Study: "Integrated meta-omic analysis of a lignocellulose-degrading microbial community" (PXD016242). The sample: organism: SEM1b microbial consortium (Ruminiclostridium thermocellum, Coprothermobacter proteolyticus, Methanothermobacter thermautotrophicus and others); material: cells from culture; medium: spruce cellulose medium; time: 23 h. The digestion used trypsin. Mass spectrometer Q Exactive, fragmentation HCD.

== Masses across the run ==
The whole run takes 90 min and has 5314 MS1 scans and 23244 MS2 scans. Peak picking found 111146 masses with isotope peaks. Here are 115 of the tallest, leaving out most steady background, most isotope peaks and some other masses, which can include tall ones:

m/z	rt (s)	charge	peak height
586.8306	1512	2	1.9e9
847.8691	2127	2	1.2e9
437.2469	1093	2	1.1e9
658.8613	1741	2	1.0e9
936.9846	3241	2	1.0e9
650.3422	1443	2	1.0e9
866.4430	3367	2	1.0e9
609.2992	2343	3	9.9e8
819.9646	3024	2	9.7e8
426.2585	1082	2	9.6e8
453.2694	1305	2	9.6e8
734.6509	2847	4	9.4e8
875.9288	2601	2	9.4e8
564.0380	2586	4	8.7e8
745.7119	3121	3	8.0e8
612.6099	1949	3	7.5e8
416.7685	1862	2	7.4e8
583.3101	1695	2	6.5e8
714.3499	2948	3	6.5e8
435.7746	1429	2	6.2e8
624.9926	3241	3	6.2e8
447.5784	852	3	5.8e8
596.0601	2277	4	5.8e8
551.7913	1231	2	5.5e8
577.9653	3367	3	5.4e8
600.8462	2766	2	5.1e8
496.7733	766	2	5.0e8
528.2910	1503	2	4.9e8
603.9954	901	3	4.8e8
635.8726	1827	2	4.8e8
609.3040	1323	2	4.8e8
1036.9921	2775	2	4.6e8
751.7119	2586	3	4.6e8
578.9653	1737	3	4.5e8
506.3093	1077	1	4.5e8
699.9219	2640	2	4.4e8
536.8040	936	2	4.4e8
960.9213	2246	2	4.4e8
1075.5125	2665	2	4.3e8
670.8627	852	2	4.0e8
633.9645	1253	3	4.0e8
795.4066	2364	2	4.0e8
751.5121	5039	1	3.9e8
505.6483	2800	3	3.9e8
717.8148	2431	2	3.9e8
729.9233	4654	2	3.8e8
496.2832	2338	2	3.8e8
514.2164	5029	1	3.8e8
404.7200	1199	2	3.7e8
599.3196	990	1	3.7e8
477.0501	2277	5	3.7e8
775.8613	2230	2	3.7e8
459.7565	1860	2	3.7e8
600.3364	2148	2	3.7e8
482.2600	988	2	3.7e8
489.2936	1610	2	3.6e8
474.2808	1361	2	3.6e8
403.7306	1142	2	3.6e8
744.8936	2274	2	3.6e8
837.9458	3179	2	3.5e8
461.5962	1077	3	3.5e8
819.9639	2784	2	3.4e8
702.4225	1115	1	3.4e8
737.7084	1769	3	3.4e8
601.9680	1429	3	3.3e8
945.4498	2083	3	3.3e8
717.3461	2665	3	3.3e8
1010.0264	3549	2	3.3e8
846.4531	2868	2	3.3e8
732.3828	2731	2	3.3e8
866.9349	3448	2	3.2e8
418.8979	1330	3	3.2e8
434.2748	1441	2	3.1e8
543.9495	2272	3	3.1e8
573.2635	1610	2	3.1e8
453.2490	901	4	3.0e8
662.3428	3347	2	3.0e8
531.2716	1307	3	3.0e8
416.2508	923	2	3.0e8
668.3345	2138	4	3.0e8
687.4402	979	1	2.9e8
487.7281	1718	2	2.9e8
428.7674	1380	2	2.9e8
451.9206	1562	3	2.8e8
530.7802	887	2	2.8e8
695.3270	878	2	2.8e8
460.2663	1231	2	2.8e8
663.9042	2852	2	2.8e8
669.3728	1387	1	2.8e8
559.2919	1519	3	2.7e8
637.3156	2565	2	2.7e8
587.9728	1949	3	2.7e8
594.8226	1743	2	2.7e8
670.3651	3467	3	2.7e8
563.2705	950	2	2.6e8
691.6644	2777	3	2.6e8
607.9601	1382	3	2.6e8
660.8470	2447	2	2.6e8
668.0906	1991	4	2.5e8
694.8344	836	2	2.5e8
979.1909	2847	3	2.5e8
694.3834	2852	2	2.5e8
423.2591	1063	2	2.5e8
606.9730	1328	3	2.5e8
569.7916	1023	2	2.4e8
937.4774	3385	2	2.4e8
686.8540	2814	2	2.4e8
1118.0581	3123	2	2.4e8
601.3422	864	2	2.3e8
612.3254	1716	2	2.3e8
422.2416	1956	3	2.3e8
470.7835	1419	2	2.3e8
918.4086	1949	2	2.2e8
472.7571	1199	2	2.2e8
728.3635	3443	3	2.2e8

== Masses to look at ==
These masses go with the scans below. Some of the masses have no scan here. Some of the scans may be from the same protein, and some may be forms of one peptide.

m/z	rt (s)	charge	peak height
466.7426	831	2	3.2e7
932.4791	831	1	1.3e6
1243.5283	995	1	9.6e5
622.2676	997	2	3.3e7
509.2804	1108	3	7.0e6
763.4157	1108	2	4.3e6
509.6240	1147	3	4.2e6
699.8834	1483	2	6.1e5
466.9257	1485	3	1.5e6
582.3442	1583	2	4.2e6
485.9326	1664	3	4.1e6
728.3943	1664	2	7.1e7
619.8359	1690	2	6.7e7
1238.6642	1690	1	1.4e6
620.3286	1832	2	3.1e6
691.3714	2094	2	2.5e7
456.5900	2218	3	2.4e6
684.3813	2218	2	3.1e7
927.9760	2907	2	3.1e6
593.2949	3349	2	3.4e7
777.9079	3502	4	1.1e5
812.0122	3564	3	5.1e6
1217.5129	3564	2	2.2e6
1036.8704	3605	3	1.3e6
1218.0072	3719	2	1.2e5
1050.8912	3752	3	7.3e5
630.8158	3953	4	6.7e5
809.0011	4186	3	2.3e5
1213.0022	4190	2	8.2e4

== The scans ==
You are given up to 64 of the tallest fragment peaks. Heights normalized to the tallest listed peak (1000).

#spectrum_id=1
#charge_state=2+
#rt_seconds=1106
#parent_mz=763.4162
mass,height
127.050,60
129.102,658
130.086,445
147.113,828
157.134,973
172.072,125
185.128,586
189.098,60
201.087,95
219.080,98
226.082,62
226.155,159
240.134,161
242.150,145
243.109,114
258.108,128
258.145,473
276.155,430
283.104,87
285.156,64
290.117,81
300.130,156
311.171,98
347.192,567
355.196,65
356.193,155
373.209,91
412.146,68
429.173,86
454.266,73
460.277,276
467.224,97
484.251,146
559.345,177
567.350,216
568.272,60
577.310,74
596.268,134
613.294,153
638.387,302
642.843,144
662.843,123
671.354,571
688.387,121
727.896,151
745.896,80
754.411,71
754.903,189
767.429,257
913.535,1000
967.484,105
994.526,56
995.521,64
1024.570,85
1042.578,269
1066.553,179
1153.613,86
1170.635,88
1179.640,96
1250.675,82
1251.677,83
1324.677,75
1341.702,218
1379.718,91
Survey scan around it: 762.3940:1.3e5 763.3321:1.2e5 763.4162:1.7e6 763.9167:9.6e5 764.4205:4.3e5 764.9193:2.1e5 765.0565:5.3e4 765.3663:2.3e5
Peptide: ALGNQEPKEVLAEK
Estimated confidence: 99%
Could also be: none found
Protein: Phenylacetate--CoA ligase (Cthe_2792, A3DJ62, Acetivibrio thermocellus)
Peak annotations: y1-H2O (129.102), y1-NH3 (130.086), y1 (147.113), a2 (157.134), GN internal (172.072), b2 (185.128), AE internal (201.087), PK internal (226.155), b3 (242.150), NQ internal (243.109), QE internal (258.108), y2-H2O (258.145), y2 (276.155), LGN internal (285.156), GNQ internal (300.130), y3 (347.192), EPK internal (355.196), b4 (356.193), GNQE internal (429.173), PKEV internal (454.266), y4 (460.277), b5-NH3 (467.224), b5 (484.251), y5 (559.345), PKEVL internal (567.350), y10-NH3++ (577.310), b6-NH3 (596.268), b6 (613.294), PKEVLA internal (638.387), y11++ (642.843), y12-NH3++ (662.843), y12++ (671.354), y6 (688.387), y13++ (727.896), prec-H2O++ (754.411), prec-NH3++ (754.903), y8 (913.535), b9 (967.484), y9-H2O (1024.570), y9 (1042.578), b10 (1066.553), y10-NH3 (1153.613), y10 (1170.635), b11 (1179.640), b12 (1250.675), b12 isotope (1251.677), y12-NH3 (1324.677), y12 (1341.702), b13 (1379.718)

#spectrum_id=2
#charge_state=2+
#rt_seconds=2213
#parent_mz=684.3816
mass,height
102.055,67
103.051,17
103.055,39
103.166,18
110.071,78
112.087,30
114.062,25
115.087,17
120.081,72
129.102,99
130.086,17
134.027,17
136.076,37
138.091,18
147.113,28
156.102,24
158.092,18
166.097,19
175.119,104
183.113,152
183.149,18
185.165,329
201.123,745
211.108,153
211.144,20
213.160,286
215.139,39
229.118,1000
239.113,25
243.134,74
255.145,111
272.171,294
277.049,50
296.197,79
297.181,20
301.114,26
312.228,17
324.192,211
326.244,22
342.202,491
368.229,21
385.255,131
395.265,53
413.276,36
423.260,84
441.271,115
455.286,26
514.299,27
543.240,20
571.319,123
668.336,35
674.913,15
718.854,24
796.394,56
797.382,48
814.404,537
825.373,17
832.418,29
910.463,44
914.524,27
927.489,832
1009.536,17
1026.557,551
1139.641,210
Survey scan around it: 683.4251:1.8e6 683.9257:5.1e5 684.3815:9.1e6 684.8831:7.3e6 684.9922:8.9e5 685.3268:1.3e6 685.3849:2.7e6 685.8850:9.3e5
Peptide: EVIVLENGELPR
Estimated confidence: 99%
Could also be: none found
Protein: Phenylacetate--CoA ligase (Cthe_2792, A3DJ62, Acetivibrio thermocellus)
Peak annotations: a1 (102.055), imm. R-NH3 (112.087), y1-NH3 (158.092), y1 (175.119), LP-CO internal (183.149), VI-CO internal (185.165), a2 (201.123), b2-H2O (211.108), LP internal (211.144), VI internal (213.160), LE-CO internal (215.139), b2 (229.118), LE internal (243.134), y2-NH3 (255.145), y2 (272.171), ENG internal (301.114), VIV internal (312.228), b3-H2O (324.192), IVL internal (326.244), b3 (342.202), y3-NH3 (368.229), y3 (385.255), a4 (413.276), b4-H2O (423.260), b4 (441.271), IVLE internal (455.286), y4 (514.299), y5 (571.319), y6-NH3 (668.336), y7-H2O (796.394), y7-NH3 (797.382), y7 (814.404), y8-NH3 (910.463), y8 (927.489), y9-NH3 (1009.536), y9 (1026.557), y10 (1139.641)

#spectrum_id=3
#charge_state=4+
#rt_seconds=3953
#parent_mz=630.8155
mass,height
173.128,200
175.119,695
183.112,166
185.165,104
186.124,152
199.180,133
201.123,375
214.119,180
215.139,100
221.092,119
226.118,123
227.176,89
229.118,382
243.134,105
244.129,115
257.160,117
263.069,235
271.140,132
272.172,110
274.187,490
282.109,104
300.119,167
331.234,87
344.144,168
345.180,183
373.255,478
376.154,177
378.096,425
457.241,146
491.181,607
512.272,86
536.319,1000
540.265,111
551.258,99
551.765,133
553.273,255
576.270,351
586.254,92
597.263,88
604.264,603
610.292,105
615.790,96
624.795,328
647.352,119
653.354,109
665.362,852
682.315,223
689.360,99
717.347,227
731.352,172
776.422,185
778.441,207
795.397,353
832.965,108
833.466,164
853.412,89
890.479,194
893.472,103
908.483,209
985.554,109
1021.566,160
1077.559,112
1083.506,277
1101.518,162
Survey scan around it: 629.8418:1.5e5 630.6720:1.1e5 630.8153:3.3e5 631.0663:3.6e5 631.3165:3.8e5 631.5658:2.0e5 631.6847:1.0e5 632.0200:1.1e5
Peptide: LDDM[Oxidation]LIVSGVNVFPSDIEYVVR with an aluminium ion in place of three protons (+23.958 Da); the site is not settled
Estimated confidence: 90%
Could also be: none found
Protein: Phenylacetate--CoA ligase (Cthe_2792, A3DJ62, Acetivibrio thermocellus)
Peak annotations: y1 (175.119), VN-CO internal (186.124), LI-CO internal (199.180), a2 (201.123), VN internal (214.119), IE-CO internal (215.139), VSG-H2O internal (226.118), LI internal (227.176), b2 (229.118), IE internal (243.134), VSG internal (244.129), y2-NH3 (257.160), DM[Oxidation] internal (263.069), GVN internal (271.140), y2 (274.187), b3 (344.144), y3 (373.255), DM[Oxidation]L internal (376.154), DDM[Oxidation] internal (378.096), b4 (491.181), y4 (536.319), b5-CH4SO (540.265), y9++ (551.258), y9++ isotope (551.765), a5 (576.270), b5-H2O (586.254), b5 (604.264), y10-H2O++ (615.790), y10++ (624.795), y5-H2O (647.352), b6-CH4SO (653.354), y5 (665.362), b6 (717.347), y12++ (731.352), y6 (778.441), y9-H2O (1083.506), y9 (1101.518)

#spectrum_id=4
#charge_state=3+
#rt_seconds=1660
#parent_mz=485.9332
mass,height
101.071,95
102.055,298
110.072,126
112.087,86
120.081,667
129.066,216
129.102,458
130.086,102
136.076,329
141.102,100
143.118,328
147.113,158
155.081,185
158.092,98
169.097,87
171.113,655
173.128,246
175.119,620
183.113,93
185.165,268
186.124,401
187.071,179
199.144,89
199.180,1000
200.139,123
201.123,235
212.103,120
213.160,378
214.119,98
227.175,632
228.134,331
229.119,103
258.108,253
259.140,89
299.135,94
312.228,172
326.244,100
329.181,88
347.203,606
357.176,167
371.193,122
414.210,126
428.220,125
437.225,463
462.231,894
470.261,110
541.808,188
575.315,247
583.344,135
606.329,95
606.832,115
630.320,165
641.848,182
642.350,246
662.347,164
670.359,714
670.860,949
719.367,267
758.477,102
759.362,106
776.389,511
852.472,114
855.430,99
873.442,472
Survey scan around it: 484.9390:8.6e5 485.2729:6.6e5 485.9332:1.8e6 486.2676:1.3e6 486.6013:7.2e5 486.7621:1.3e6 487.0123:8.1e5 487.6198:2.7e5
Peptide: IIVAGEPGGSIDATR
Estimated confidence: 99%
Could also be: none found
Protein: Phenylacetate--CoA ligase (Cthe_2792, A3DJ62, Acetivibrio thermocellus)
Peak annotations: imm. E (102.055), imm. R-NH3 (112.087), y1-NH3 (158.092), y1 (175.119), a2 (199.180), PGG internal (212.103), b2 (227.175), VAG internal (228.134), AGE internal (258.108), y2-NH3 (259.140), PGGS internal (299.135), b3 (326.244), y3 (347.203), VAGE internal (357.176), y9-H2O++ (428.220), y9++ (437.225), y4 (462.231), y5 (575.315), b6 (583.344), y6 (662.347), y7 (719.367), y8-NH3 (759.362), y8 (776.389), y9-H2O (855.430), y9 (873.442)

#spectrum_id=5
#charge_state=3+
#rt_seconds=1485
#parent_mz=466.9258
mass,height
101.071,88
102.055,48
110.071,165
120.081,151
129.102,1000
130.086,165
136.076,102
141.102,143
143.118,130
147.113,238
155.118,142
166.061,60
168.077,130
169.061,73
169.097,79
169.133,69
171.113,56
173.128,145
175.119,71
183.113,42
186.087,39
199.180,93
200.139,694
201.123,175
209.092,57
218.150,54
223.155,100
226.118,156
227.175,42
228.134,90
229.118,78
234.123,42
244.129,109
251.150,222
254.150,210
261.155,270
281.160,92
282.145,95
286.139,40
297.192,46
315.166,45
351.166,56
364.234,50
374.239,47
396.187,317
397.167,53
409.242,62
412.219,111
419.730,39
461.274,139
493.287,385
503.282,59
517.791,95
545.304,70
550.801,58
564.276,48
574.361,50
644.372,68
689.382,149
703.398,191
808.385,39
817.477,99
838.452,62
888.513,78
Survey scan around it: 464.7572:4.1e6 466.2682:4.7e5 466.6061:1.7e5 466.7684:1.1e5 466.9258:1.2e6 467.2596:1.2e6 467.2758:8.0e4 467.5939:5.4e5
Peptide: QGIDPAKDLSINK
Estimated confidence: 99%
Could also be: none found
Protein: Phenylacetate--CoA ligase (Cthe_2792, A3DJ62, Acetivibrio thermocellus)
Peak annotations: a1 (101.071), y1-H2O (129.102), y1-NH3 (130.086), y1 (147.113), b2-H2O (168.077), b2-NH3 (169.061), b2 (186.087), y2-NH3 (244.129), y2 (261.155), b3-H2O (281.160), b3-NH3 (282.145), GID internal (286.139), PAK internal (297.192), AKD internal (315.166), y3 (374.239), b4-H2O (396.187), b4-NH3 (397.167), y7++ (409.242), DPAK internal (412.219), y4 (461.274), y9++ (493.287), y10++ (550.801), b6-H2O (564.276), y5 (574.361), y6 (689.382), b8-NH3 (808.385), y7 (817.477), y8 (888.513)
Further peaks fit a co-eluting peptide: LHIPVGHVEAGLR (3+), giving y1 (175.119), b2 (251.150), b3 (364.234), y5 (545.304), y6 (644.372), y8 (838.452)

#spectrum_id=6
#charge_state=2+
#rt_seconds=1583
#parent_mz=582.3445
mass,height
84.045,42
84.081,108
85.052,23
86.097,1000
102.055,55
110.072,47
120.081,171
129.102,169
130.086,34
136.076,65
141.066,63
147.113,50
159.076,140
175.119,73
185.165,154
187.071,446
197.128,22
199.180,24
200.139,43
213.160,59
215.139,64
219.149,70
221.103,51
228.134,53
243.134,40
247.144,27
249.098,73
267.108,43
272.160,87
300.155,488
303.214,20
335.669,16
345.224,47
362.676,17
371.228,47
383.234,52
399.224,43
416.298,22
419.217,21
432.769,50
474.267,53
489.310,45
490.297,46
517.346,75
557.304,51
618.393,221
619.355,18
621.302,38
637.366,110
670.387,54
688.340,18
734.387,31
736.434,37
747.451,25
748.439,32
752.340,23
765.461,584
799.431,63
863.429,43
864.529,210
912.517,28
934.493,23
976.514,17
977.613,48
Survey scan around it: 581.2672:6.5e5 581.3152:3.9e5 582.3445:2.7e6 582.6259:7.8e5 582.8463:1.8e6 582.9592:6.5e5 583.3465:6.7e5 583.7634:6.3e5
Peptide: GELVFTTLRK
Estimated confidence: 99%
Could also be: none found
Protein: Phenylacetate--CoA ligase (Cthe_2792, A3DJ62, Acetivibrio thermocellus)
Peak annotations: imm. E-H2O (84.045), imm. K-NH3 (84.081), imm. L/I (86.097), imm. E (102.055), imm. F (120.081), y1-H2O (129.102), y1-NH3 (130.086), y1 (147.113), a2 (159.076), LV-CO internal (185.165), b2 (187.071), TL-H2O internal (197.128), LV internal (213.160), TL internal (215.139), VF-CO internal (219.149), EL internal (243.134), VF internal (247.144), a3 (272.160), b3 (300.155), y2 (303.214), a4 (371.228), y6++ (383.234), b4 (399.224), y3 (416.298), y7++ (432.769), y8++ (489.310), y4 (517.346), y5 (618.393), y6-H2O (747.451), y6-NH3 (748.439), y6 (765.461), y7 (864.529), y8 (977.613)
Further peaks fit a co-eluting peptide: EHM[Oxidation]DKLIELM[Oxidation]EGLR (3+), giving y1 (175.119), b2 (267.108), y3 (345.224), y4 (474.267), y5 (621.302), y6 (734.387), y7 (863.429), y8 (976.514)

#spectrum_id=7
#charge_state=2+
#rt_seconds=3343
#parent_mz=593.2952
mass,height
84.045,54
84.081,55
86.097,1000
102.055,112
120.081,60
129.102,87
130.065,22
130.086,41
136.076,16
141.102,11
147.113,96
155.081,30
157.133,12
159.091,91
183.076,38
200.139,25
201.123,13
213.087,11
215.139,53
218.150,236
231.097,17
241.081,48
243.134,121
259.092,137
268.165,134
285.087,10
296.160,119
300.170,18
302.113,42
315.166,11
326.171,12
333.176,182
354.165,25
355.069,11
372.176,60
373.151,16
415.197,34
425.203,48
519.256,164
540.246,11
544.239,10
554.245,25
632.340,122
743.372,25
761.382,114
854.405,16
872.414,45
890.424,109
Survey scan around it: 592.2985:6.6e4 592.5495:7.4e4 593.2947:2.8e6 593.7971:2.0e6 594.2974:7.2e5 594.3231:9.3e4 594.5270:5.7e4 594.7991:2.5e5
Peptide: [Gln->pyro-Glu]-QAIEELWDAK
Estimated confidence: 99%
Could also be: none found
Protein: Phenylacetate--CoA ligase (Cthe_2792, A3DJ62, Acetivibrio thermocellus)
Peak annotations: a1 (84.045), imm. K-NH3 (84.081), imm. L/I (86.097), imm. E (102.055), y1-H2O (129.102), y1-NH3 (130.086), y1 (147.113), a2 (155.081), imm. W (159.091), b2 (183.076), y2-H2O (200.139), y2-NH3 (201.123), IE-CO internal (215.139), y2 (218.150), EE-CO internal (231.097), EE-H2O internal (241.081), IE internal (243.134), EE internal (259.092), a3 (268.165), b3 (296.160), LW internal (300.170), WD internal (302.113), y3-H2O (315.166), y3 (333.176), IEE-H2O internal (354.165), IEE internal (372.176), WDA internal (373.151), LWD internal (415.197), b4 (425.203), y4 (519.256), ELWD internal (544.239), b5 (554.245), y5 (632.340), y6-H2O (743.372), y6 (761.382), y7-H2O (872.414), y7 (890.424)

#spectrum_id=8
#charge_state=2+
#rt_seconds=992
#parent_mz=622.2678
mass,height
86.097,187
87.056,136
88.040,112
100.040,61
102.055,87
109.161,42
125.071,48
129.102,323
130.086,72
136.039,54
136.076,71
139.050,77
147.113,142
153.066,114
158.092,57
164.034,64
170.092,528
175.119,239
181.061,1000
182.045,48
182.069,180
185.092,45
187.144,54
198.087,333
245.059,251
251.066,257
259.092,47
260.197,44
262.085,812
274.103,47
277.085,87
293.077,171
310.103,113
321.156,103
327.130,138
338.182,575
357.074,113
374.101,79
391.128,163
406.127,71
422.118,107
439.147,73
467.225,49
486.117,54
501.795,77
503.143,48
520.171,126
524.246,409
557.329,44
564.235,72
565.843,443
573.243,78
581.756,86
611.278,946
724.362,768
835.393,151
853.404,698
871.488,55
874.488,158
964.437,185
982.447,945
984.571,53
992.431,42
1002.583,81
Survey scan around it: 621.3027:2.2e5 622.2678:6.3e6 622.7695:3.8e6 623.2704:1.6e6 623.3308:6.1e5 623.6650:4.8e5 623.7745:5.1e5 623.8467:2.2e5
Peptide: NM[Oxidation]EELSGEYR
Estimated confidence: 99%
Could also be: none found
Protein: Phenylacetate--CoA ligase (Cthe_2792, A3DJ62, Acetivibrio thermocellus)
Peak annotations: imm. L/I (86.097), a1 (87.056), imm. E (102.055), imm. Y (136.076), y1-NH3 (158.092), y1 (175.119), b2-CH4SO (198.087), b2-NH3 (245.059), EE internal (259.092), b2 (262.085), SGE internal (274.103), M[Oxidation]E internal (277.085), y2-NH3 (321.156), b3-CH4SO (327.130), y2 (338.182), b3-NH3 (374.101), b3 (391.128), M[Oxidation]EE internal (406.127), y3 (467.225), b4-NH3 (503.143), b4 (520.171), y4 (524.246), y5 (611.278), y6 (724.362), y7-H2O (835.393), y7 (853.404), y8-H2O (964.437), y8 (982.447)

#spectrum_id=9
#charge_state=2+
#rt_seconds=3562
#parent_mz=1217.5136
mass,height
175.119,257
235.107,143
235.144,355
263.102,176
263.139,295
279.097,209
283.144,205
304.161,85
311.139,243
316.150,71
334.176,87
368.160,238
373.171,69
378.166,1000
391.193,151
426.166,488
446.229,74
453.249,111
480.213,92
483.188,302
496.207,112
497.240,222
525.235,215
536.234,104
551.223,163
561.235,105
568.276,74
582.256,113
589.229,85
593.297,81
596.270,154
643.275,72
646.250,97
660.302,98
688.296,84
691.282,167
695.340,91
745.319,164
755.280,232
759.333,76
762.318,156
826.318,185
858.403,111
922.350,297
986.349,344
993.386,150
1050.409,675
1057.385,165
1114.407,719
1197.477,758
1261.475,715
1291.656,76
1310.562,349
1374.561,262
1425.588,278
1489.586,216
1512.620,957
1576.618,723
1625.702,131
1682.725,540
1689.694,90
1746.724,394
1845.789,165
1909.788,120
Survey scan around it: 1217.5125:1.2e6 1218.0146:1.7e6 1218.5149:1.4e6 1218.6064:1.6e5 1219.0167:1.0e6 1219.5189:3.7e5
Peptide: VYDFYGISDIFGAC[Carbamidomethyl]AGM[Oxidation]C[Carbamidomethyl]SER
Estimated confidence: 99%
Could also be: none found
Protein: Phenylacetate--CoA ligase (Cthe_2792, A3DJ62, Acetivibrio thermocellus)
Peak annotations: y1 (175.119), DF-CO internal (235.107), a2 (235.144), DF internal (263.102), b2 (263.139), YD internal (279.097), FY-CO internal (283.144), y2 (304.161), FY internal (311.139), ISD internal (316.150), YGI internal (334.176), FYG internal (368.160), GISD internal (373.171), b3 (378.166), y3 (391.193), YDF internal (426.166), DFYG internal (483.188), a4 (497.240), b4 (525.235), y4 (551.223), YDFY internal (589.229), a5 (660.302), b5 (688.296), y6-CH4SO (691.282), b6 (745.319), y6 (755.280), y7-CH4SO (762.318), y7 (826.318), b7 (858.403), y8-CH4SO (922.350), y8 (986.349), y9-CH4SO (993.386), y10-CH4SO (1050.409), y9 (1057.385), y10 (1114.407), y11-CH4SO (1197.477), y11 (1261.475), y12-CH4SO (1310.562), y12 (1374.561), y13-CH4SO (1425.588), y13 (1489.586), y14-CH4SO (1512.620), y14 (1576.618), y15-CH4SO (1625.702), y16-CH4SO (1682.725), y15 (1689.694), y16 (1746.724), y17-CH4SO (1845.789), y17 (1909.788)

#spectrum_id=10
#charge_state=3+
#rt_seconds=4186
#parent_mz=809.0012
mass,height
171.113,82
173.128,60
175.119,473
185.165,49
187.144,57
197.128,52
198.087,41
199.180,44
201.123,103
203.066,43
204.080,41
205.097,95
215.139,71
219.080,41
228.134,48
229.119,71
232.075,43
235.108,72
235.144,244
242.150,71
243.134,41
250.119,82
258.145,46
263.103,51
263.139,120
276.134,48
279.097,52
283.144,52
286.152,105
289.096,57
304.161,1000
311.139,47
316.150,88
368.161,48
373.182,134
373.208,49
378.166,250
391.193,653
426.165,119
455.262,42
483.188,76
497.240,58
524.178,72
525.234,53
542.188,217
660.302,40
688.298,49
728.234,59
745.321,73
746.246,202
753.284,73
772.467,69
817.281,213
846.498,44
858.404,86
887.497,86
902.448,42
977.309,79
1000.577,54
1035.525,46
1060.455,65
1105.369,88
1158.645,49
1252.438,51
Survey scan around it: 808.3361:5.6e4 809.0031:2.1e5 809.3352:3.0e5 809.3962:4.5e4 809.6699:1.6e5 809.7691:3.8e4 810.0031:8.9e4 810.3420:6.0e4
Compared with scan 9, this peptide measures about 9.03 Da lighter. Recurring here: scan 9's b3, b4, b5, b6, b7, y1, y2 and y3. Moved by the same mass: that scan's y4 to 542.188, y6 to 746.246, y7 to 817.281, y8 to 977.309, y10 to 1105.369.
Peptide: VYDFYGISDIFGAC[Carbamidomethyl]AGM[Oxidation]C[Trioxidation]SER
Estimated confidence: 90%
Could also be: none found
Protein: Phenylacetate--CoA ligase (Cthe_2792, A3DJ62, Acetivibrio thermocellus)
Peak annotations: GI internal (171.113), IS-CO internal (173.128), y1 (175.119), IS internal (201.123), SD internal (203.066), AC[Carbamidomethyl]-CO internal (204.080), FG internal (205.097), DI internal (229.119), AC[Carbamidomethyl] internal (232.075), DF-CO internal (235.108), a2 (235.144), GIS internal (258.145), DF internal (263.103), b2 (263.139), FGA internal (276.134), YD internal (279.097), FY-CO internal (283.144), y2-H2O (286.152), GAC[Carbamidomethyl] internal (289.096), y2 (304.161), FY internal (311.139), ISD internal (316.150), FYG internal (368.161), y3-H2O (373.182), b3 (378.166), y3 (391.193), YDF internal (426.165), DFYG internal (483.188), a4 (497.240), y4-H2O (524.178), b4 (525.234), y4 (542.188), a5 (660.302), b5 (688.298), y6-H2O (728.234), b6 (745.321), y6 (746.246), y7-CH4SO (753.284), y7 (817.281), b7 (858.404), y8 (977.309), b9 (1060.455), y10 (1105.369), y11 (1252.438)

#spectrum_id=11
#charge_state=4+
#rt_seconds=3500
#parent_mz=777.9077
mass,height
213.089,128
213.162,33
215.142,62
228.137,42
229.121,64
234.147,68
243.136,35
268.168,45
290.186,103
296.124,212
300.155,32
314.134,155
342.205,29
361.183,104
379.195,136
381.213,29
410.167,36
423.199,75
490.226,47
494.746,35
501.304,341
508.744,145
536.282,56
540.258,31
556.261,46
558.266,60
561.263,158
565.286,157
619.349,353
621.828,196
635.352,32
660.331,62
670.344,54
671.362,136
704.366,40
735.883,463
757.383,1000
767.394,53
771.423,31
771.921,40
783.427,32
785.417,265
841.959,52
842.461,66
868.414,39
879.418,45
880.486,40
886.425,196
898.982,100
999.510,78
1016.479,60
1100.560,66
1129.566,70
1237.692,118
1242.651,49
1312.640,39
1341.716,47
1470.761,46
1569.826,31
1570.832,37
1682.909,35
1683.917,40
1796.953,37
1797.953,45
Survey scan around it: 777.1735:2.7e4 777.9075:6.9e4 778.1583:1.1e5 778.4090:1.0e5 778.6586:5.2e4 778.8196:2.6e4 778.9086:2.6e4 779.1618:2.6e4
Peptide: N[Deamidated]GLHLVEDHILVEVINPDTLEPVAEGER
Estimated confidence: 95%
Could also be: none found
Protein: Phenylacetate--CoA ligase (Cthe_2792, A3DJ62, Acetivibrio thermocellus)
Peak annotations: PDT-H2O internal (296.124), VAE internal (300.155), PDT internal (314.134), LVE internal (342.205), y3 (361.183), y7++ (379.195), b4 (423.199), y4 (490.226), b9++ (508.744), b5 (536.282), PDTLE internal (556.261), y5 (561.263), b10++ (565.286), b11++ (621.828), b6 (635.352), y6 (660.331), b18+++ (670.344), b12++ (671.362), b13++ (735.883), y7 (757.383), b14++ (785.417), b15++ (841.959), b15++ isotope (842.461), y8-H2O (868.414), b8 (879.418), y8 (886.425), b16++ (898.982), y9 (999.510), b9 (1016.479), y10 (1100.560), b10 (1129.566), b11 (1242.651), y12 (1312.640), b12 (1341.716), b13 (1470.761), b14 (1569.826), b14 isotope (1570.832), b15 (1682.909), b15 isotope (1683.917), b16 (1796.953), b16 isotope (1797.953)

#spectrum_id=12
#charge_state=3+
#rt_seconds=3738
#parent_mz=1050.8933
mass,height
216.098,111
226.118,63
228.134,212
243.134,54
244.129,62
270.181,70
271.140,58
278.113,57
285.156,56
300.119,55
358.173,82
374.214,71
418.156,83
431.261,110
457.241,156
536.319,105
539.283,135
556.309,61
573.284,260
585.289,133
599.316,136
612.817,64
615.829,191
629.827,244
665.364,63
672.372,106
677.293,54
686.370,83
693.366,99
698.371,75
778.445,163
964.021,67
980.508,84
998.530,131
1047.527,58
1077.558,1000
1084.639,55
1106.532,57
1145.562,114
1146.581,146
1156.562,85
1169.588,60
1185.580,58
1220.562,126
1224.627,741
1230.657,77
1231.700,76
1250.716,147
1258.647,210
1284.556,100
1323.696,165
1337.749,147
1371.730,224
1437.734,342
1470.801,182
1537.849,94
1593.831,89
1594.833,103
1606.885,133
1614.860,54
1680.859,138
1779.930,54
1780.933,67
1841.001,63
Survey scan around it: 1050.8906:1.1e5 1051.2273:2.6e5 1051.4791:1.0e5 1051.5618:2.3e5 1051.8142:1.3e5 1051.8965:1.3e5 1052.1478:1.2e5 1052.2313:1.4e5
Relative to scan 3, this peptide measures about 630.43 Da heavier. The peaks in common include scan 3's y4, y5 and y6.
Peptide: INITGRLDDM[Oxidation]LIVSGVNVFPSDIEYVVR
Estimated confidence: 99%
Could also be: none found
Protein: Phenylacetate--CoA ligase (Cthe_2792, A3DJ62, Acetivibrio thermocellus)
Peak annotations: VSG-H2O internal (226.118), b2 (228.134), IE internal (243.134), VSG internal (244.129), GVN internal (271.140), PSD internal (300.119), SGVN internal (358.173), M[Oxidation]LI internal (374.214), y4 (536.319), y9++ (539.283), b10++ (573.284), y10++ (612.817), b11++ (629.827), y5 (665.364), b12++ (686.370), y6 (778.445), b18++ (964.021), y8 (980.508), b9 (998.530), y9 (1077.558), b10 (1145.562), y10 (1224.627), a11 (1230.657), b11 (1258.647), y11 (1323.696), b12 (1371.730), y12 (1437.734), b13 (1470.801), y14 (1593.831), y14 isotope (1594.833), b15 (1614.860), y15 (1680.859), y16 (1779.930), y16 isotope (1780.933)

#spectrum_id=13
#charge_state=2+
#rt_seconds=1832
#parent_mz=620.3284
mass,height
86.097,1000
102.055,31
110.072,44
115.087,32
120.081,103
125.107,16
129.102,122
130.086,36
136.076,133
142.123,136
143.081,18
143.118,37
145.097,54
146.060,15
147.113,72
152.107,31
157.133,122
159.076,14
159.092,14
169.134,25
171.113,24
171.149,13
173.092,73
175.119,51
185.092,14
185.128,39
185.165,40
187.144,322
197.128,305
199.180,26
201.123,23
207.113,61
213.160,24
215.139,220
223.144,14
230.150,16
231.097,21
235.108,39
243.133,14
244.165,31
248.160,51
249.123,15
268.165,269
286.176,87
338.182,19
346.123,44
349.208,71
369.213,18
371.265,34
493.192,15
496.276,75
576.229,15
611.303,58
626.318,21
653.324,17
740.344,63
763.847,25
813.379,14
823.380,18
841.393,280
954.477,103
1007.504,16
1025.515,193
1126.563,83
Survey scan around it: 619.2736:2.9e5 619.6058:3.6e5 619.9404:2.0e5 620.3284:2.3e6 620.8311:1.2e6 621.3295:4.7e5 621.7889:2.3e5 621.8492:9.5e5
Peptide: ITAITEN[Deamidated]FTTK
Estimated confidence: 99%
Could also be: none found
Protein: Phenylacetate--CoA ligase (Cthe_2792, A3DJ62, Acetivibrio thermocellus)
Peak annotations: imm. L/I (86.097), imm. E (102.055), imm. F (120.081), y1-H2O (129.102), y1-NH3 (130.086), TA-CO internal (145.097), y1 (147.113), AI-CO internal (157.133), TA internal (173.092), AI internal (185.128), a2 (187.144), b2-H2O (197.128), b2 (215.139), y2-H2O (230.150), TE internal (231.097), y2 (248.160), FT internal (249.123), b3-H2O (268.165), b3 (286.176), TEN[Deamidated] internal (346.123), y3 (349.208), TEN[Deamidated]F internal (493.192), y4 (496.276), y5 (611.303), y6 (740.344), y7-H2O (823.380), y7 (841.393), y8 (954.477), y9-H2O (1007.504), y9 (1025.515), y10 (1126.563)

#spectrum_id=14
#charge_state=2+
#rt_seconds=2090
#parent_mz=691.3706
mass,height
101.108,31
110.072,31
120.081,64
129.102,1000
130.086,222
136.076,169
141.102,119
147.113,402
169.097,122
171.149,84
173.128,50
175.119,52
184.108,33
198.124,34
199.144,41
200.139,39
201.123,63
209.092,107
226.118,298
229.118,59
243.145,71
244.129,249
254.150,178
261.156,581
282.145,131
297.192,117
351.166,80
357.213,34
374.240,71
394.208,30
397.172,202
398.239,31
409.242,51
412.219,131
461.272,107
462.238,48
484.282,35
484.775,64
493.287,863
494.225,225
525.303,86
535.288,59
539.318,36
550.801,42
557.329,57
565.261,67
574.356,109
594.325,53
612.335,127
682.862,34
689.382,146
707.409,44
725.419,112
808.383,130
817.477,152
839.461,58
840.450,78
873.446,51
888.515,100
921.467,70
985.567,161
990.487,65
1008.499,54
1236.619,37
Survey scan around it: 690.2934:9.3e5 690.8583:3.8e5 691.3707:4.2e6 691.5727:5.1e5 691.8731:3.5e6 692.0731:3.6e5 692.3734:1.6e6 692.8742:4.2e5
Compared with scan 5, this peptide measures about 17.03 Da lighter. The peaks in common include scan 5's y4, y5, y6, y7, y7++, y8, y9++ and y10++.
Peptide: [Gln->pyro-Glu]-QGIDPAKDLSINK
Estimated confidence: 99%
Could also be: none found
Protein: Phenylacetate--CoA ligase (Cthe_2792, A3DJ62, Acetivibrio thermocellus)
Peak annotations: imm. K (101.108), y1-H2O (129.102), y1-NH3 (130.086), PA-CO internal (141.102), y1 (147.113), PA internal (169.097), LS-CO internal (173.128), AK internal (200.139), LS internal (201.123), ID internal (229.118), y2-H2O (243.145), y2-NH3 (244.129), a3 (254.150), y2 (261.156), b3 (282.145), PAK internal (297.192), y3-NH3 (357.213), y3 (374.240), b4 (397.172), y7++ (409.242), DPAK internal (412.219), y4 (461.272), y9-H2O++ (484.282), y9-NH3++ (484.775), y9++ (493.287), b5 (494.225), PAKDL internal (525.303), y10++ (550.801), y5-NH3 (557.329), b6 (565.261), y5 (574.356), PAKDLS internal (612.335), prec-NH3++ (682.862), y6 (689.382), b8 (808.383), y7 (817.477), y8 (888.515), b9 (921.467), y9 (985.567), b10-H2O (990.487), b10 (1008.499)

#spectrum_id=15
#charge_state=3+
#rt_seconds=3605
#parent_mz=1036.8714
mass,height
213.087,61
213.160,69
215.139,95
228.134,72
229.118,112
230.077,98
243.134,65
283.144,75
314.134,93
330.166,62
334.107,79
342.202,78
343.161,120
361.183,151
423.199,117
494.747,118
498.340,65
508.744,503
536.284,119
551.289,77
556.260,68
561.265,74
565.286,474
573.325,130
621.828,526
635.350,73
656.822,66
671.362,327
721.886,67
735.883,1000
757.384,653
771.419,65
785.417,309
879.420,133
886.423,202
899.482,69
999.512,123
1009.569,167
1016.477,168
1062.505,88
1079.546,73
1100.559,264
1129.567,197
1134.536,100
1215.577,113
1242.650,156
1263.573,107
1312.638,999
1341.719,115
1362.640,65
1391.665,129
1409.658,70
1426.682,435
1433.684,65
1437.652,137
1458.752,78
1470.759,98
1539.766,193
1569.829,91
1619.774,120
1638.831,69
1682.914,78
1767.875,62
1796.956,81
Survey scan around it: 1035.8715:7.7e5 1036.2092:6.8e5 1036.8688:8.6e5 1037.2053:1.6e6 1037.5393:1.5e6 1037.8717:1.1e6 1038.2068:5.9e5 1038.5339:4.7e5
Same neutral mass as scan 11, at another charge, but 2 min later. Recurring here: that scan's b16, y3, y5, y7, y8, y9, y10 and y12.
Peptide: N[Deamidated]GLHLVEDHILVEVINPDTLEPVAEGER
Estimated confidence: 80%
Could also be: none found
Protein: Phenylacetate--CoA ligase (Cthe_2792, A3DJ62, Acetivibrio thermocellus), if the peptide is right
Peak annotations: PD internal (213.087), LV internal (213.160), TL internal (215.139), IN internal (228.134), VE internal (229.118), LE internal (243.134), PDT internal (314.134), DTL internal (330.166), LVE internal (342.202), y3 (361.183), b4 (423.199), b9++ (508.744), b5 (536.284), PDTLE internal (556.260), y5 (561.265), b10++ (565.286), b11++ (621.828), b6 (635.350), y12++ (656.822), b12++ (671.362), b13++ (735.883), y7 (757.384), b14++ (785.417), b8 (879.420), y8 (886.423), y9 (999.512), b9 (1016.477), y10 (1100.559), b10 (1129.567), y11 (1215.577), b11 (1242.650), y12 (1312.638), b12 (1341.719), y13-NH3 (1409.658), y13 (1426.682), b13 (1470.759), y14 (1539.766), b14 (1569.829), y15 (1638.831), b15 (1682.914), y16 (1767.875), b16 (1796.956)

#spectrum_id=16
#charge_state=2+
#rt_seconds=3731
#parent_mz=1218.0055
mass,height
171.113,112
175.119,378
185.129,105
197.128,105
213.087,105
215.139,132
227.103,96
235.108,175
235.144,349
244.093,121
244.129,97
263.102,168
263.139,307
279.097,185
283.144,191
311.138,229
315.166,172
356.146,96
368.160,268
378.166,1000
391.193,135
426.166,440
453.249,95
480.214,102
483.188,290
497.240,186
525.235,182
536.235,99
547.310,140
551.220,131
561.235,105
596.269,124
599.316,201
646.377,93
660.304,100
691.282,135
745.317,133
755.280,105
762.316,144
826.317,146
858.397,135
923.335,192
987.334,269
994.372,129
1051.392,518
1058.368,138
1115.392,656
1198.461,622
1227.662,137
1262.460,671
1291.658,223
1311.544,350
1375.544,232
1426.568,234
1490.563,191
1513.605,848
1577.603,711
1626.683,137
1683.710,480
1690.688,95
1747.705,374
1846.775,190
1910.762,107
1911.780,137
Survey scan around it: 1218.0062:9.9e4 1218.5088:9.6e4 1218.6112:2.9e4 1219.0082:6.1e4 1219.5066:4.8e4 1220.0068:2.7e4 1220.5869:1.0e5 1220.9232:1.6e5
Peptide: no reliable match

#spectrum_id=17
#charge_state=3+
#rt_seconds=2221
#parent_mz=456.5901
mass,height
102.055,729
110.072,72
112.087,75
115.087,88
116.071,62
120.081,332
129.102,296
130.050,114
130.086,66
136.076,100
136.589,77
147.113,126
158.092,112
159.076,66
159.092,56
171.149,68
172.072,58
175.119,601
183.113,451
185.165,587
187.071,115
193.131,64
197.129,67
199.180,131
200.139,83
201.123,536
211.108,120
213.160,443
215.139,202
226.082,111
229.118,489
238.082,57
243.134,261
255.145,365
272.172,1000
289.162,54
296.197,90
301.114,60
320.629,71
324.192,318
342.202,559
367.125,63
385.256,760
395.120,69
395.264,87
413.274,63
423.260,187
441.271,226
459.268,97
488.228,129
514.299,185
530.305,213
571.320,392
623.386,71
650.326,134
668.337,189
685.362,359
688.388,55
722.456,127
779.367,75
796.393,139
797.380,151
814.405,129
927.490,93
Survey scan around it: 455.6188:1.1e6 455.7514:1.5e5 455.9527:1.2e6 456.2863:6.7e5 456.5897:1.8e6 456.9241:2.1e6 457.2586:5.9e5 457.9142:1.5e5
The same neutral mass as scan 2, at another charge and at about the same time. Recurring here: that scan's b4, y1, y2, y3, y4, y5, y7 and y8.
Peptide: EVIVLENGELPR
Estimated confidence: 99%
Could also be: none found
Protein: Phenylacetate--CoA ligase (Cthe_2792, A3DJ62, Acetivibrio thermocellus)
Peak annotations: a1 (102.055), imm. R-NH3 (112.087), y2++ (136.589), y1-NH3 (158.092), GE-CO internal (159.076), NG internal (172.072), y1 (175.119), VI-CO internal (185.165), GE internal (187.071), y3++ (193.131), a2 (201.123), b2-H2O (211.108), VI internal (213.160), LE-CO internal (215.139), b2 (229.118), LE internal (243.134), y2-NH3 (255.145), y2 (272.172), ENG internal (301.114), b3-H2O (324.192), b3 (342.202), y3 (385.256), a4 (413.274), b4-H2O (423.260), b4 (441.271), y4 (514.299), y5 (571.320), y6-NH3 (668.337), y6 (685.362), y7-H2O (796.393), y7-NH3 (797.380), y7 (814.405), y8 (927.490)

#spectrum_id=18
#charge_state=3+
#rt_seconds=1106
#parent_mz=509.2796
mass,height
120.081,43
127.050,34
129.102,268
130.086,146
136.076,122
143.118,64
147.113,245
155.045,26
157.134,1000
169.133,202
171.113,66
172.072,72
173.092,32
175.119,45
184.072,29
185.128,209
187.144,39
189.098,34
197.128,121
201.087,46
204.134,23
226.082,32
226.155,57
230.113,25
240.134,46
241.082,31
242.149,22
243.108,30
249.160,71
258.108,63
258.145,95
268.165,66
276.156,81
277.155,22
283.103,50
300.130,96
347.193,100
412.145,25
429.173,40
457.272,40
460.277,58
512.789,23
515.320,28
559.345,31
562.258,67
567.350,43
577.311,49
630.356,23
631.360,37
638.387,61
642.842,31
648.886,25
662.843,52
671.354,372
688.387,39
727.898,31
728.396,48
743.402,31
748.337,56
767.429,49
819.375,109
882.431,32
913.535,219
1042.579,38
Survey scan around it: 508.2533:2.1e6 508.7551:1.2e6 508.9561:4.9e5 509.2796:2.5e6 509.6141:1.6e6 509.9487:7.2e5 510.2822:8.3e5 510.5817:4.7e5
The same neutral mass as scan 1, at another charge and at about the same time. Recurring here: scan 1's y4, y5, y6, y8, y9, y11++, y12++ and y13++.
Peptide: ALGNQEPKEVLAEK
Estimated confidence: 99%
Could also be: none found
Protein: Phenylacetate--CoA ligase (Cthe_2792, A3DJ62, Acetivibrio thermocellus)
Peak annotations: y1-H2O (129.102), y1-NH3 (130.086), LG-CO internal (143.118), y1 (147.113), a2 (157.134), LG internal (171.113), GN internal (172.072), AE-CO internal (173.092), b2 (185.128), AE internal (201.087), PK internal (226.155), QE-CO internal (230.113), b3 (242.149), NQ internal (243.108), QE internal (258.108), y2-H2O (258.145), y2 (276.156), GNQ internal (300.130), y3 (347.193), GNQE internal (429.173), y8++ (457.272), y4 (460.277), y9-H2O++ (512.789), y5 (559.345), PKEVL internal (567.350), y10-NH3++ (577.311), PKEVLA internal (638.387), y11++ (642.842), y12-NH3++ (662.843), y12++ (671.354), y6 (688.387), y13++ (727.898), y13++ isotope (728.396), y8 (913.535), y9 (1042.579)

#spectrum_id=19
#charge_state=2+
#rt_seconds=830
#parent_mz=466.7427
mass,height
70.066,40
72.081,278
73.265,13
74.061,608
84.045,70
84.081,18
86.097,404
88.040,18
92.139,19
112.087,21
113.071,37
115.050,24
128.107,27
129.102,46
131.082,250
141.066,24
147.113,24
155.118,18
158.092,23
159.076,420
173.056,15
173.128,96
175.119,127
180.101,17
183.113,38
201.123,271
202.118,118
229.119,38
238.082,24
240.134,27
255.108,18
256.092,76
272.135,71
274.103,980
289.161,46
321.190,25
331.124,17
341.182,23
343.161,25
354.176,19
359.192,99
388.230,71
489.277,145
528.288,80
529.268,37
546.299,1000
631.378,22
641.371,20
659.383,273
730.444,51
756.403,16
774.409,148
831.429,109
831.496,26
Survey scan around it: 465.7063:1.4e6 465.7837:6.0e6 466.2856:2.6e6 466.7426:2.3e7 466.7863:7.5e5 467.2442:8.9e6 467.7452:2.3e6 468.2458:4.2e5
Peptide: TGDIGTVNR
Estimated confidence: 99%
Could also be: none found
Protein: Phenylacetate--CoA ligase (Cthe_2792, A3DJ62, Acetivibrio thermocellus)
Peak annotations: imm. V (72.081), a1 (74.061), imm. L/I (86.097), imm. D (88.040), imm. R-NH3 (112.087), a2 (131.082), b2-H2O (141.066), y1-NH3 (158.092), b2 (159.076), GD internal (173.056), TV-CO internal (173.128), y1 (175.119), TV-H2O internal (183.113), TV internal (201.123), DI internal (229.119), b3-H2O (256.092), y2-NH3 (272.135), b3 (274.103), y2 (289.161), y6-H2O++ (321.190), GDIG internal (343.161), y3 (388.230), y4 (489.277), y5-H2O (528.288), y5-NH3 (529.268), y5 (546.299), y6-H2O (641.371), y6 (659.383), y7-H2O (756.403), y7 (774.409), y8 (831.429)

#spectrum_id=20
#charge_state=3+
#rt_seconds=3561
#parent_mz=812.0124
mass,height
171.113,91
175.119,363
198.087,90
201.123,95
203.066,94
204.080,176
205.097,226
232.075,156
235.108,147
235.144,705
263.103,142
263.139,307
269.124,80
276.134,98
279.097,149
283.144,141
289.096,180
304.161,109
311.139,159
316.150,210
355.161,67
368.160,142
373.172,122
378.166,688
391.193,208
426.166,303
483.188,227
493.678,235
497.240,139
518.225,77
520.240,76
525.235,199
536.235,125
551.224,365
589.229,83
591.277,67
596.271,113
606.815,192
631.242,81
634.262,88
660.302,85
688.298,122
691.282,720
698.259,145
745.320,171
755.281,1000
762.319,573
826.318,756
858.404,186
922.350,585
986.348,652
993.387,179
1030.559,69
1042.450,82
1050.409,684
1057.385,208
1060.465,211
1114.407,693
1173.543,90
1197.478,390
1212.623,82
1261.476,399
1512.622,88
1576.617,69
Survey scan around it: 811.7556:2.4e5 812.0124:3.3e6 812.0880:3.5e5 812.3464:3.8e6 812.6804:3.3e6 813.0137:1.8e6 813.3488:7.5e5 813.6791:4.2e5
The same neutral mass as scan 9, at another charge and at about the same time. Recurring here: that scan's y4, y6, y7, y8, y9, y10, y11 and y14.
Peptide: VYDFYGISDIFGAC[Carbamidomethyl]AGM[Oxidation]C[Carbamidomethyl]SER
Estimated confidence: 99%
Could also be: none found
Protein: Phenylacetate--CoA ligase (Cthe_2792, A3DJ62, Acetivibrio thermocellus)
Peak annotations: GI internal (171.113), y1 (175.119), IS internal (201.123), SD internal (203.066), AC[Carbamidomethyl]-CO internal (204.080), FG internal (205.097), AC[Carbamidomethyl] internal (232.075), DF-CO internal (235.108), a2 (235.144), DF internal (263.103), b2 (263.139), FGA internal (276.134), YD internal (279.097), FY-CO internal (283.144), GAC[Carbamidomethyl] internal (289.096), y2 (304.161), FY internal (311.139), ISD internal (316.150), FYG internal (368.160), GISD internal (373.172), b3 (378.166), y3 (391.193), YDF internal (426.166), DFYG internal (483.188), y8++ (493.678), a4 (497.240), b4 (525.235), y4 (551.224), YDFY internal (589.229), y11++ (631.242), y5-CH4SO (634.262), a5 (660.302), b5 (688.298), y6-CH4SO (691.282), y5 (698.259), b6 (745.320), y6 (755.281), y7-CH4SO (762.319), y7 (826.318), b7 (858.404), y8-CH4SO (922.350), y8 (986.348), y9-CH4SO (993.387), b9-H2O (1042.450), y10-CH4SO (1050.409), y9 (1057.385), b9 (1060.465), y10 (1114.407), b10 (1173.543), y11-CH4SO (1197.478), y11 (1261.476), y14-CH4SO (1512.622), y14 (1576.617)

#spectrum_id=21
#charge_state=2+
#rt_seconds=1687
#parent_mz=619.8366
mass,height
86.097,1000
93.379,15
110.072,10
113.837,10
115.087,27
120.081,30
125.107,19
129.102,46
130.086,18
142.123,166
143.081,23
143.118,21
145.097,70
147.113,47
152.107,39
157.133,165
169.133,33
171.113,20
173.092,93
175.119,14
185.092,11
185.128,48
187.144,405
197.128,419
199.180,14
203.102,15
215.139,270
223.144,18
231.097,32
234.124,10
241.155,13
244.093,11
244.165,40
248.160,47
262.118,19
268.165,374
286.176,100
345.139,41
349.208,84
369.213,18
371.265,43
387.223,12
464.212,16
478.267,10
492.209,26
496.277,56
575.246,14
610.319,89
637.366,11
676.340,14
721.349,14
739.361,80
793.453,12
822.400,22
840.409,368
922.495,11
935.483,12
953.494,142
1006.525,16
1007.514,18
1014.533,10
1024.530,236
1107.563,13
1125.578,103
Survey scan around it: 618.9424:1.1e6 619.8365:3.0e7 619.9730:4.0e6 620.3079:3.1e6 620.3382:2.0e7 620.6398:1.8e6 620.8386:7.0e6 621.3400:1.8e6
Against scan 13, the neutral mass is about 0.98 Da lighter. Shared peaks include that scan's b2, b3, y1, y2, y3 and y4. Moved by the same mass: scan 13's y5 to 610.319, y6 to 739.361, y7 to 840.409, y8 to 953.494, y9 to 1024.530.
Peptide: ITAITENFTTK
Estimated confidence: 99%
Could also be: none found
Protein: Phenylacetate--CoA ligase (Cthe_2792, A3DJ62, Acetivibrio thermocellus)
Peak annotations: imm. L/I (86.097), imm. F (120.081), y1-H2O (129.102), y1-NH3 (130.086), TA-CO internal (145.097), y1 (147.113), AI-CO internal (157.133), TA internal (173.092), TT-H2O internal (185.092), AI internal (185.128), a2 (187.144), b2-H2O (197.128), TT internal (203.102), b2 (215.139), TE internal (231.097), NF-CO internal (234.124), EN internal (244.093), y2 (248.160), NF internal (262.118), b3-H2O (268.165), b3 (286.176), TEN internal (345.139), y3 (349.208), TAIT internal (387.223), NFTT internal (464.212), y4-H2O (478.267), TENF internal (492.209), y4 (496.277), y5 (610.319), y6-H2O (721.349), y6 (739.361), y7-H2O (822.400), y7 (840.409), y8-H2O (935.483), y8 (953.494), y9-H2O (1006.525), y9 (1024.530), y10-H2O (1107.563), y10 (1125.578)

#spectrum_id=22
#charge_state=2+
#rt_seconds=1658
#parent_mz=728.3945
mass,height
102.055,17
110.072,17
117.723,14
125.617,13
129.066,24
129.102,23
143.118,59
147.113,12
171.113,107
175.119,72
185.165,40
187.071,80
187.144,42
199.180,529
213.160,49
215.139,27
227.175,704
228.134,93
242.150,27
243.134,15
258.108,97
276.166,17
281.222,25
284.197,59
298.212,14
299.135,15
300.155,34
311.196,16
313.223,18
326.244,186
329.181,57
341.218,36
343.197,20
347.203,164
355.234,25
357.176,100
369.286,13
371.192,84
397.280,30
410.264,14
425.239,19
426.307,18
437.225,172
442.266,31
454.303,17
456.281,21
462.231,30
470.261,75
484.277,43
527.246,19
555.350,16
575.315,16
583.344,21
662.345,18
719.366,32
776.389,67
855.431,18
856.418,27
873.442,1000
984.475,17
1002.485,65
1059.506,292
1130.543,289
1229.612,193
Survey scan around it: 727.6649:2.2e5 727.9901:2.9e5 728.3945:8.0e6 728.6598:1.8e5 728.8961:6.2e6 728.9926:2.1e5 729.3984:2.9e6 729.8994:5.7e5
The same neutral mass as scan 4, at another charge and at about the same time. The peaks in common include that scan's y3, y4, y5, y6, y7, y8, y9 and y9++.
Peptide: IIVAGEPGGSIDATR
Estimated confidence: 99%
Could also be: none found
Protein: Phenylacetate--CoA ligase (Cthe_2792, A3DJ62, Acetivibrio thermocellus)
Peak annotations: imm. E (102.055), AG internal (129.066), VA-CO internal (143.118), VA internal (171.113), y1 (175.119), IV-CO internal (185.165), GE internal (187.071), a2 (199.180), IV internal (213.160), b2 (227.175), VAG internal (228.134), AGE internal (258.108), y2 (276.166), IVA internal (284.197), PGGS internal (299.135), IDA internal (300.155), b3 (326.244), IVAG internal (341.218), y3 (347.203), VAGE internal (357.176), a4 (369.286), b4 (397.280), a5 (426.307), y9++ (437.225), b5 (454.303), y4 (462.231), PGGSID internal (527.246), a6 (555.350), y5 (575.315), b6 (583.344), y6 (662.345), y7 (719.366), y8 (776.389), y9-H2O (855.431), y9-NH3 (856.418), y9 (873.442), y10-H2O (984.475), y10 (1002.485), y11 (1059.506), y12 (1130.543), y13 (1229.612)

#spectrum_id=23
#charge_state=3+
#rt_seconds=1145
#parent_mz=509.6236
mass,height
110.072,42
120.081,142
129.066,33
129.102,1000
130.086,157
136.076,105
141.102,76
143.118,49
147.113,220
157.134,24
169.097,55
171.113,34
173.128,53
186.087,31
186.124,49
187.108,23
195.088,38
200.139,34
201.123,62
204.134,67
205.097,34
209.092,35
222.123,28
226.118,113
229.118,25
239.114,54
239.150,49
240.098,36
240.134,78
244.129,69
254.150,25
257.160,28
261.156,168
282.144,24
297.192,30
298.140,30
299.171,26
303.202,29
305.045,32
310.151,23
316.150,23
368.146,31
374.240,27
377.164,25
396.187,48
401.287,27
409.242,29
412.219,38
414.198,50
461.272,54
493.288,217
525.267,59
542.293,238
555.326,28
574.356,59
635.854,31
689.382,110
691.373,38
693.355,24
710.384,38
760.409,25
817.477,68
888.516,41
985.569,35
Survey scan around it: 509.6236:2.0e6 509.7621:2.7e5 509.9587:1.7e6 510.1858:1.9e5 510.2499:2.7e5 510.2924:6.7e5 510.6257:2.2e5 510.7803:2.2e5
Against scan 5, the neutral mass is about 128.09 Da heavier. The peaks in common include that scan's y3, y4, y5, y6, y7, y7++, y8 and y9++.
Peptide: KQGIDPAKDLSINK
Estimated confidence: 99%
Could also be: none found
Protein: Phenylacetate--CoA ligase (Cthe_2792, A3DJ62, Acetivibrio thermocellus)
Peak annotations: b2-H2O++ (120.081), y1-H2O (129.102), y1-NH3 (130.086), PA-CO internal (141.102), GI-CO internal (143.118), y1 (147.113), PA internal (169.097), GI internal (171.113), LS-CO internal (173.128), QG internal (186.087), AK internal (200.139), LS internal (201.123), ID internal (229.118), b2-H2O (239.150), b2-NH3 (240.134), y2-NH3 (244.129), b2 (257.160), y2 (261.156), PAK internal (297.192), DLS-H2O internal (298.140), QGI internal (299.171), DLS internal (316.150), y3 (374.240), y7++ (409.242), DPAK internal (412.219), QGID internal (414.198), y4 (461.272), y9++ (493.288), b5-NH3 (525.267), b5 (542.293), y5 (574.356), y12++ (635.854), y6 (689.382), y13-NH3++ (691.373), b7-NH3 (693.355), b7 (710.384), y7 (817.477), y8 (888.516), y9 (985.569)

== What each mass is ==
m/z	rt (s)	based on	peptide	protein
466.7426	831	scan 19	TGDIGTVNR	Phenylacetate--CoA ligase (A3DJ62)
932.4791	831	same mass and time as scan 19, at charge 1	TGDIGTVNR	Phenylacetate--CoA ligase (A3DJ62)
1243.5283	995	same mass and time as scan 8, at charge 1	NM[Oxidation]EELSGEYR	Phenylacetate--CoA ligase (A3DJ62)
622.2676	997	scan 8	NM[Oxidation]EELSGEYR	Phenylacetate--CoA ligase (A3DJ62)
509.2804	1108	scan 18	ALGNQEPKEVLAEK	Phenylacetate--CoA ligase (A3DJ62)
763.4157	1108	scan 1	ALGNQEPKEVLAEK	Phenylacetate--CoA ligase (A3DJ62)
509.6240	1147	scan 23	KQGIDPAKDLSINK	Phenylacetate--CoA ligase (A3DJ62)
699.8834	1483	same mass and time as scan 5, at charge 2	QGIDPAKDLSINK	Phenylacetate--CoA ligase (A3DJ62)
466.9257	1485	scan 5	QGIDPAKDLSINK	Phenylacetate--CoA ligase (A3DJ62)
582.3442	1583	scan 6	GELVFTTLRK	Phenylacetate--CoA ligase (A3DJ62)
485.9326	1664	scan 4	IIVAGEPGGSIDATR	Phenylacetate--CoA ligase (A3DJ62)
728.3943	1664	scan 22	IIVAGEPGGSIDATR	Phenylacetate--CoA ligase (A3DJ62)
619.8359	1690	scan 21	ITAITENFTTK	Phenylacetate--CoA ligase (A3DJ62)
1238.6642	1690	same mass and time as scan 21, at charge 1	ITAITENFTTK	Phenylacetate--CoA ligase (A3DJ62)
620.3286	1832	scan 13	ITAITEN[Deamidated]FTTK	Phenylacetate--CoA ligase (A3DJ62)
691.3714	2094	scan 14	[Gln->pyro-Glu]-QGIDPAKDLSINK	Phenylacetate--CoA ligase (A3DJ62)
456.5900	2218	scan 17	EVIVLENGELPR	Phenylacetate--CoA ligase (A3DJ62)
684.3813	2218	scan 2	EVIVLENGELPR	Phenylacetate--CoA ligase (A3DJ62)
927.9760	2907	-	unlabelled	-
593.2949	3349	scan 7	[Gln->pyro-Glu]-QAIEELWDAK	Phenylacetate--CoA ligase (A3DJ62)
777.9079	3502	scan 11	N[Deamidated]GLHLVEDHILVEVINPDTLEPVAEGER	Phenylacetate--CoA ligase (A3DJ62)
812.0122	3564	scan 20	VYDFYGISDIFGAC[Carbamidomethyl]AGM[Oxidation]C[Carbamidomethyl]SER	Phenylacetate--CoA ligase (A3DJ62)
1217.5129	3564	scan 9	VYDFYGISDIFGAC[Carbamidomethyl]AGM[Oxidation]C[Carbamidomethyl]SER	Phenylacetate--CoA ligase (A3DJ62)
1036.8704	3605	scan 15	N[Deamidated]GLHLVEDHILVEVINPDTLEPVAEGER (uncertain)	Phenylacetate--CoA ligase (A3DJ62), if the peptide is right
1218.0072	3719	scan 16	unlabelled	-
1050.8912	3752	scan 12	INITGRLDDM[Oxidation]LIVSGVNVFPSDIEYVVR	Phenylacetate--CoA ligase (A3DJ62)
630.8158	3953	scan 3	LDDM[Oxidation]LIVSGVNVFPSDIEYVVR with an aluminium ion in place of three protons (+23.958 Da) (unlocalised)	Phenylacetate--CoA ligase (A3DJ62)
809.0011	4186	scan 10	VYDFYGISDIFGAC[Carbamidomethyl]AGM[Oxidation]C[Trioxidation]SER	Phenylacetate--CoA ligase (A3DJ62)
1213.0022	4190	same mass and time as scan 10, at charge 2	VYDFYGISDIFGAC[Carbamidomethyl]AGM[Oxidation]C[Trioxidation]SER	Phenylacetate--CoA ligase (A3DJ62)

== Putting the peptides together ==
- Scans 1, 2, 3, 4, 5, 6, 7, 8, 9, 10, 11, 12, 13, 14, 17, 18, 19, 20, 21, 22 and 23: 14 peptides of Phenylacetate--CoA ligase (Cthe_2792, A3DJ62, Acetivibrio thermocellus). These scans cover residues 202-299, 309-317, 329-377, 385-398 and 413-424 of its 440 residues. Scan 15 may belong here too.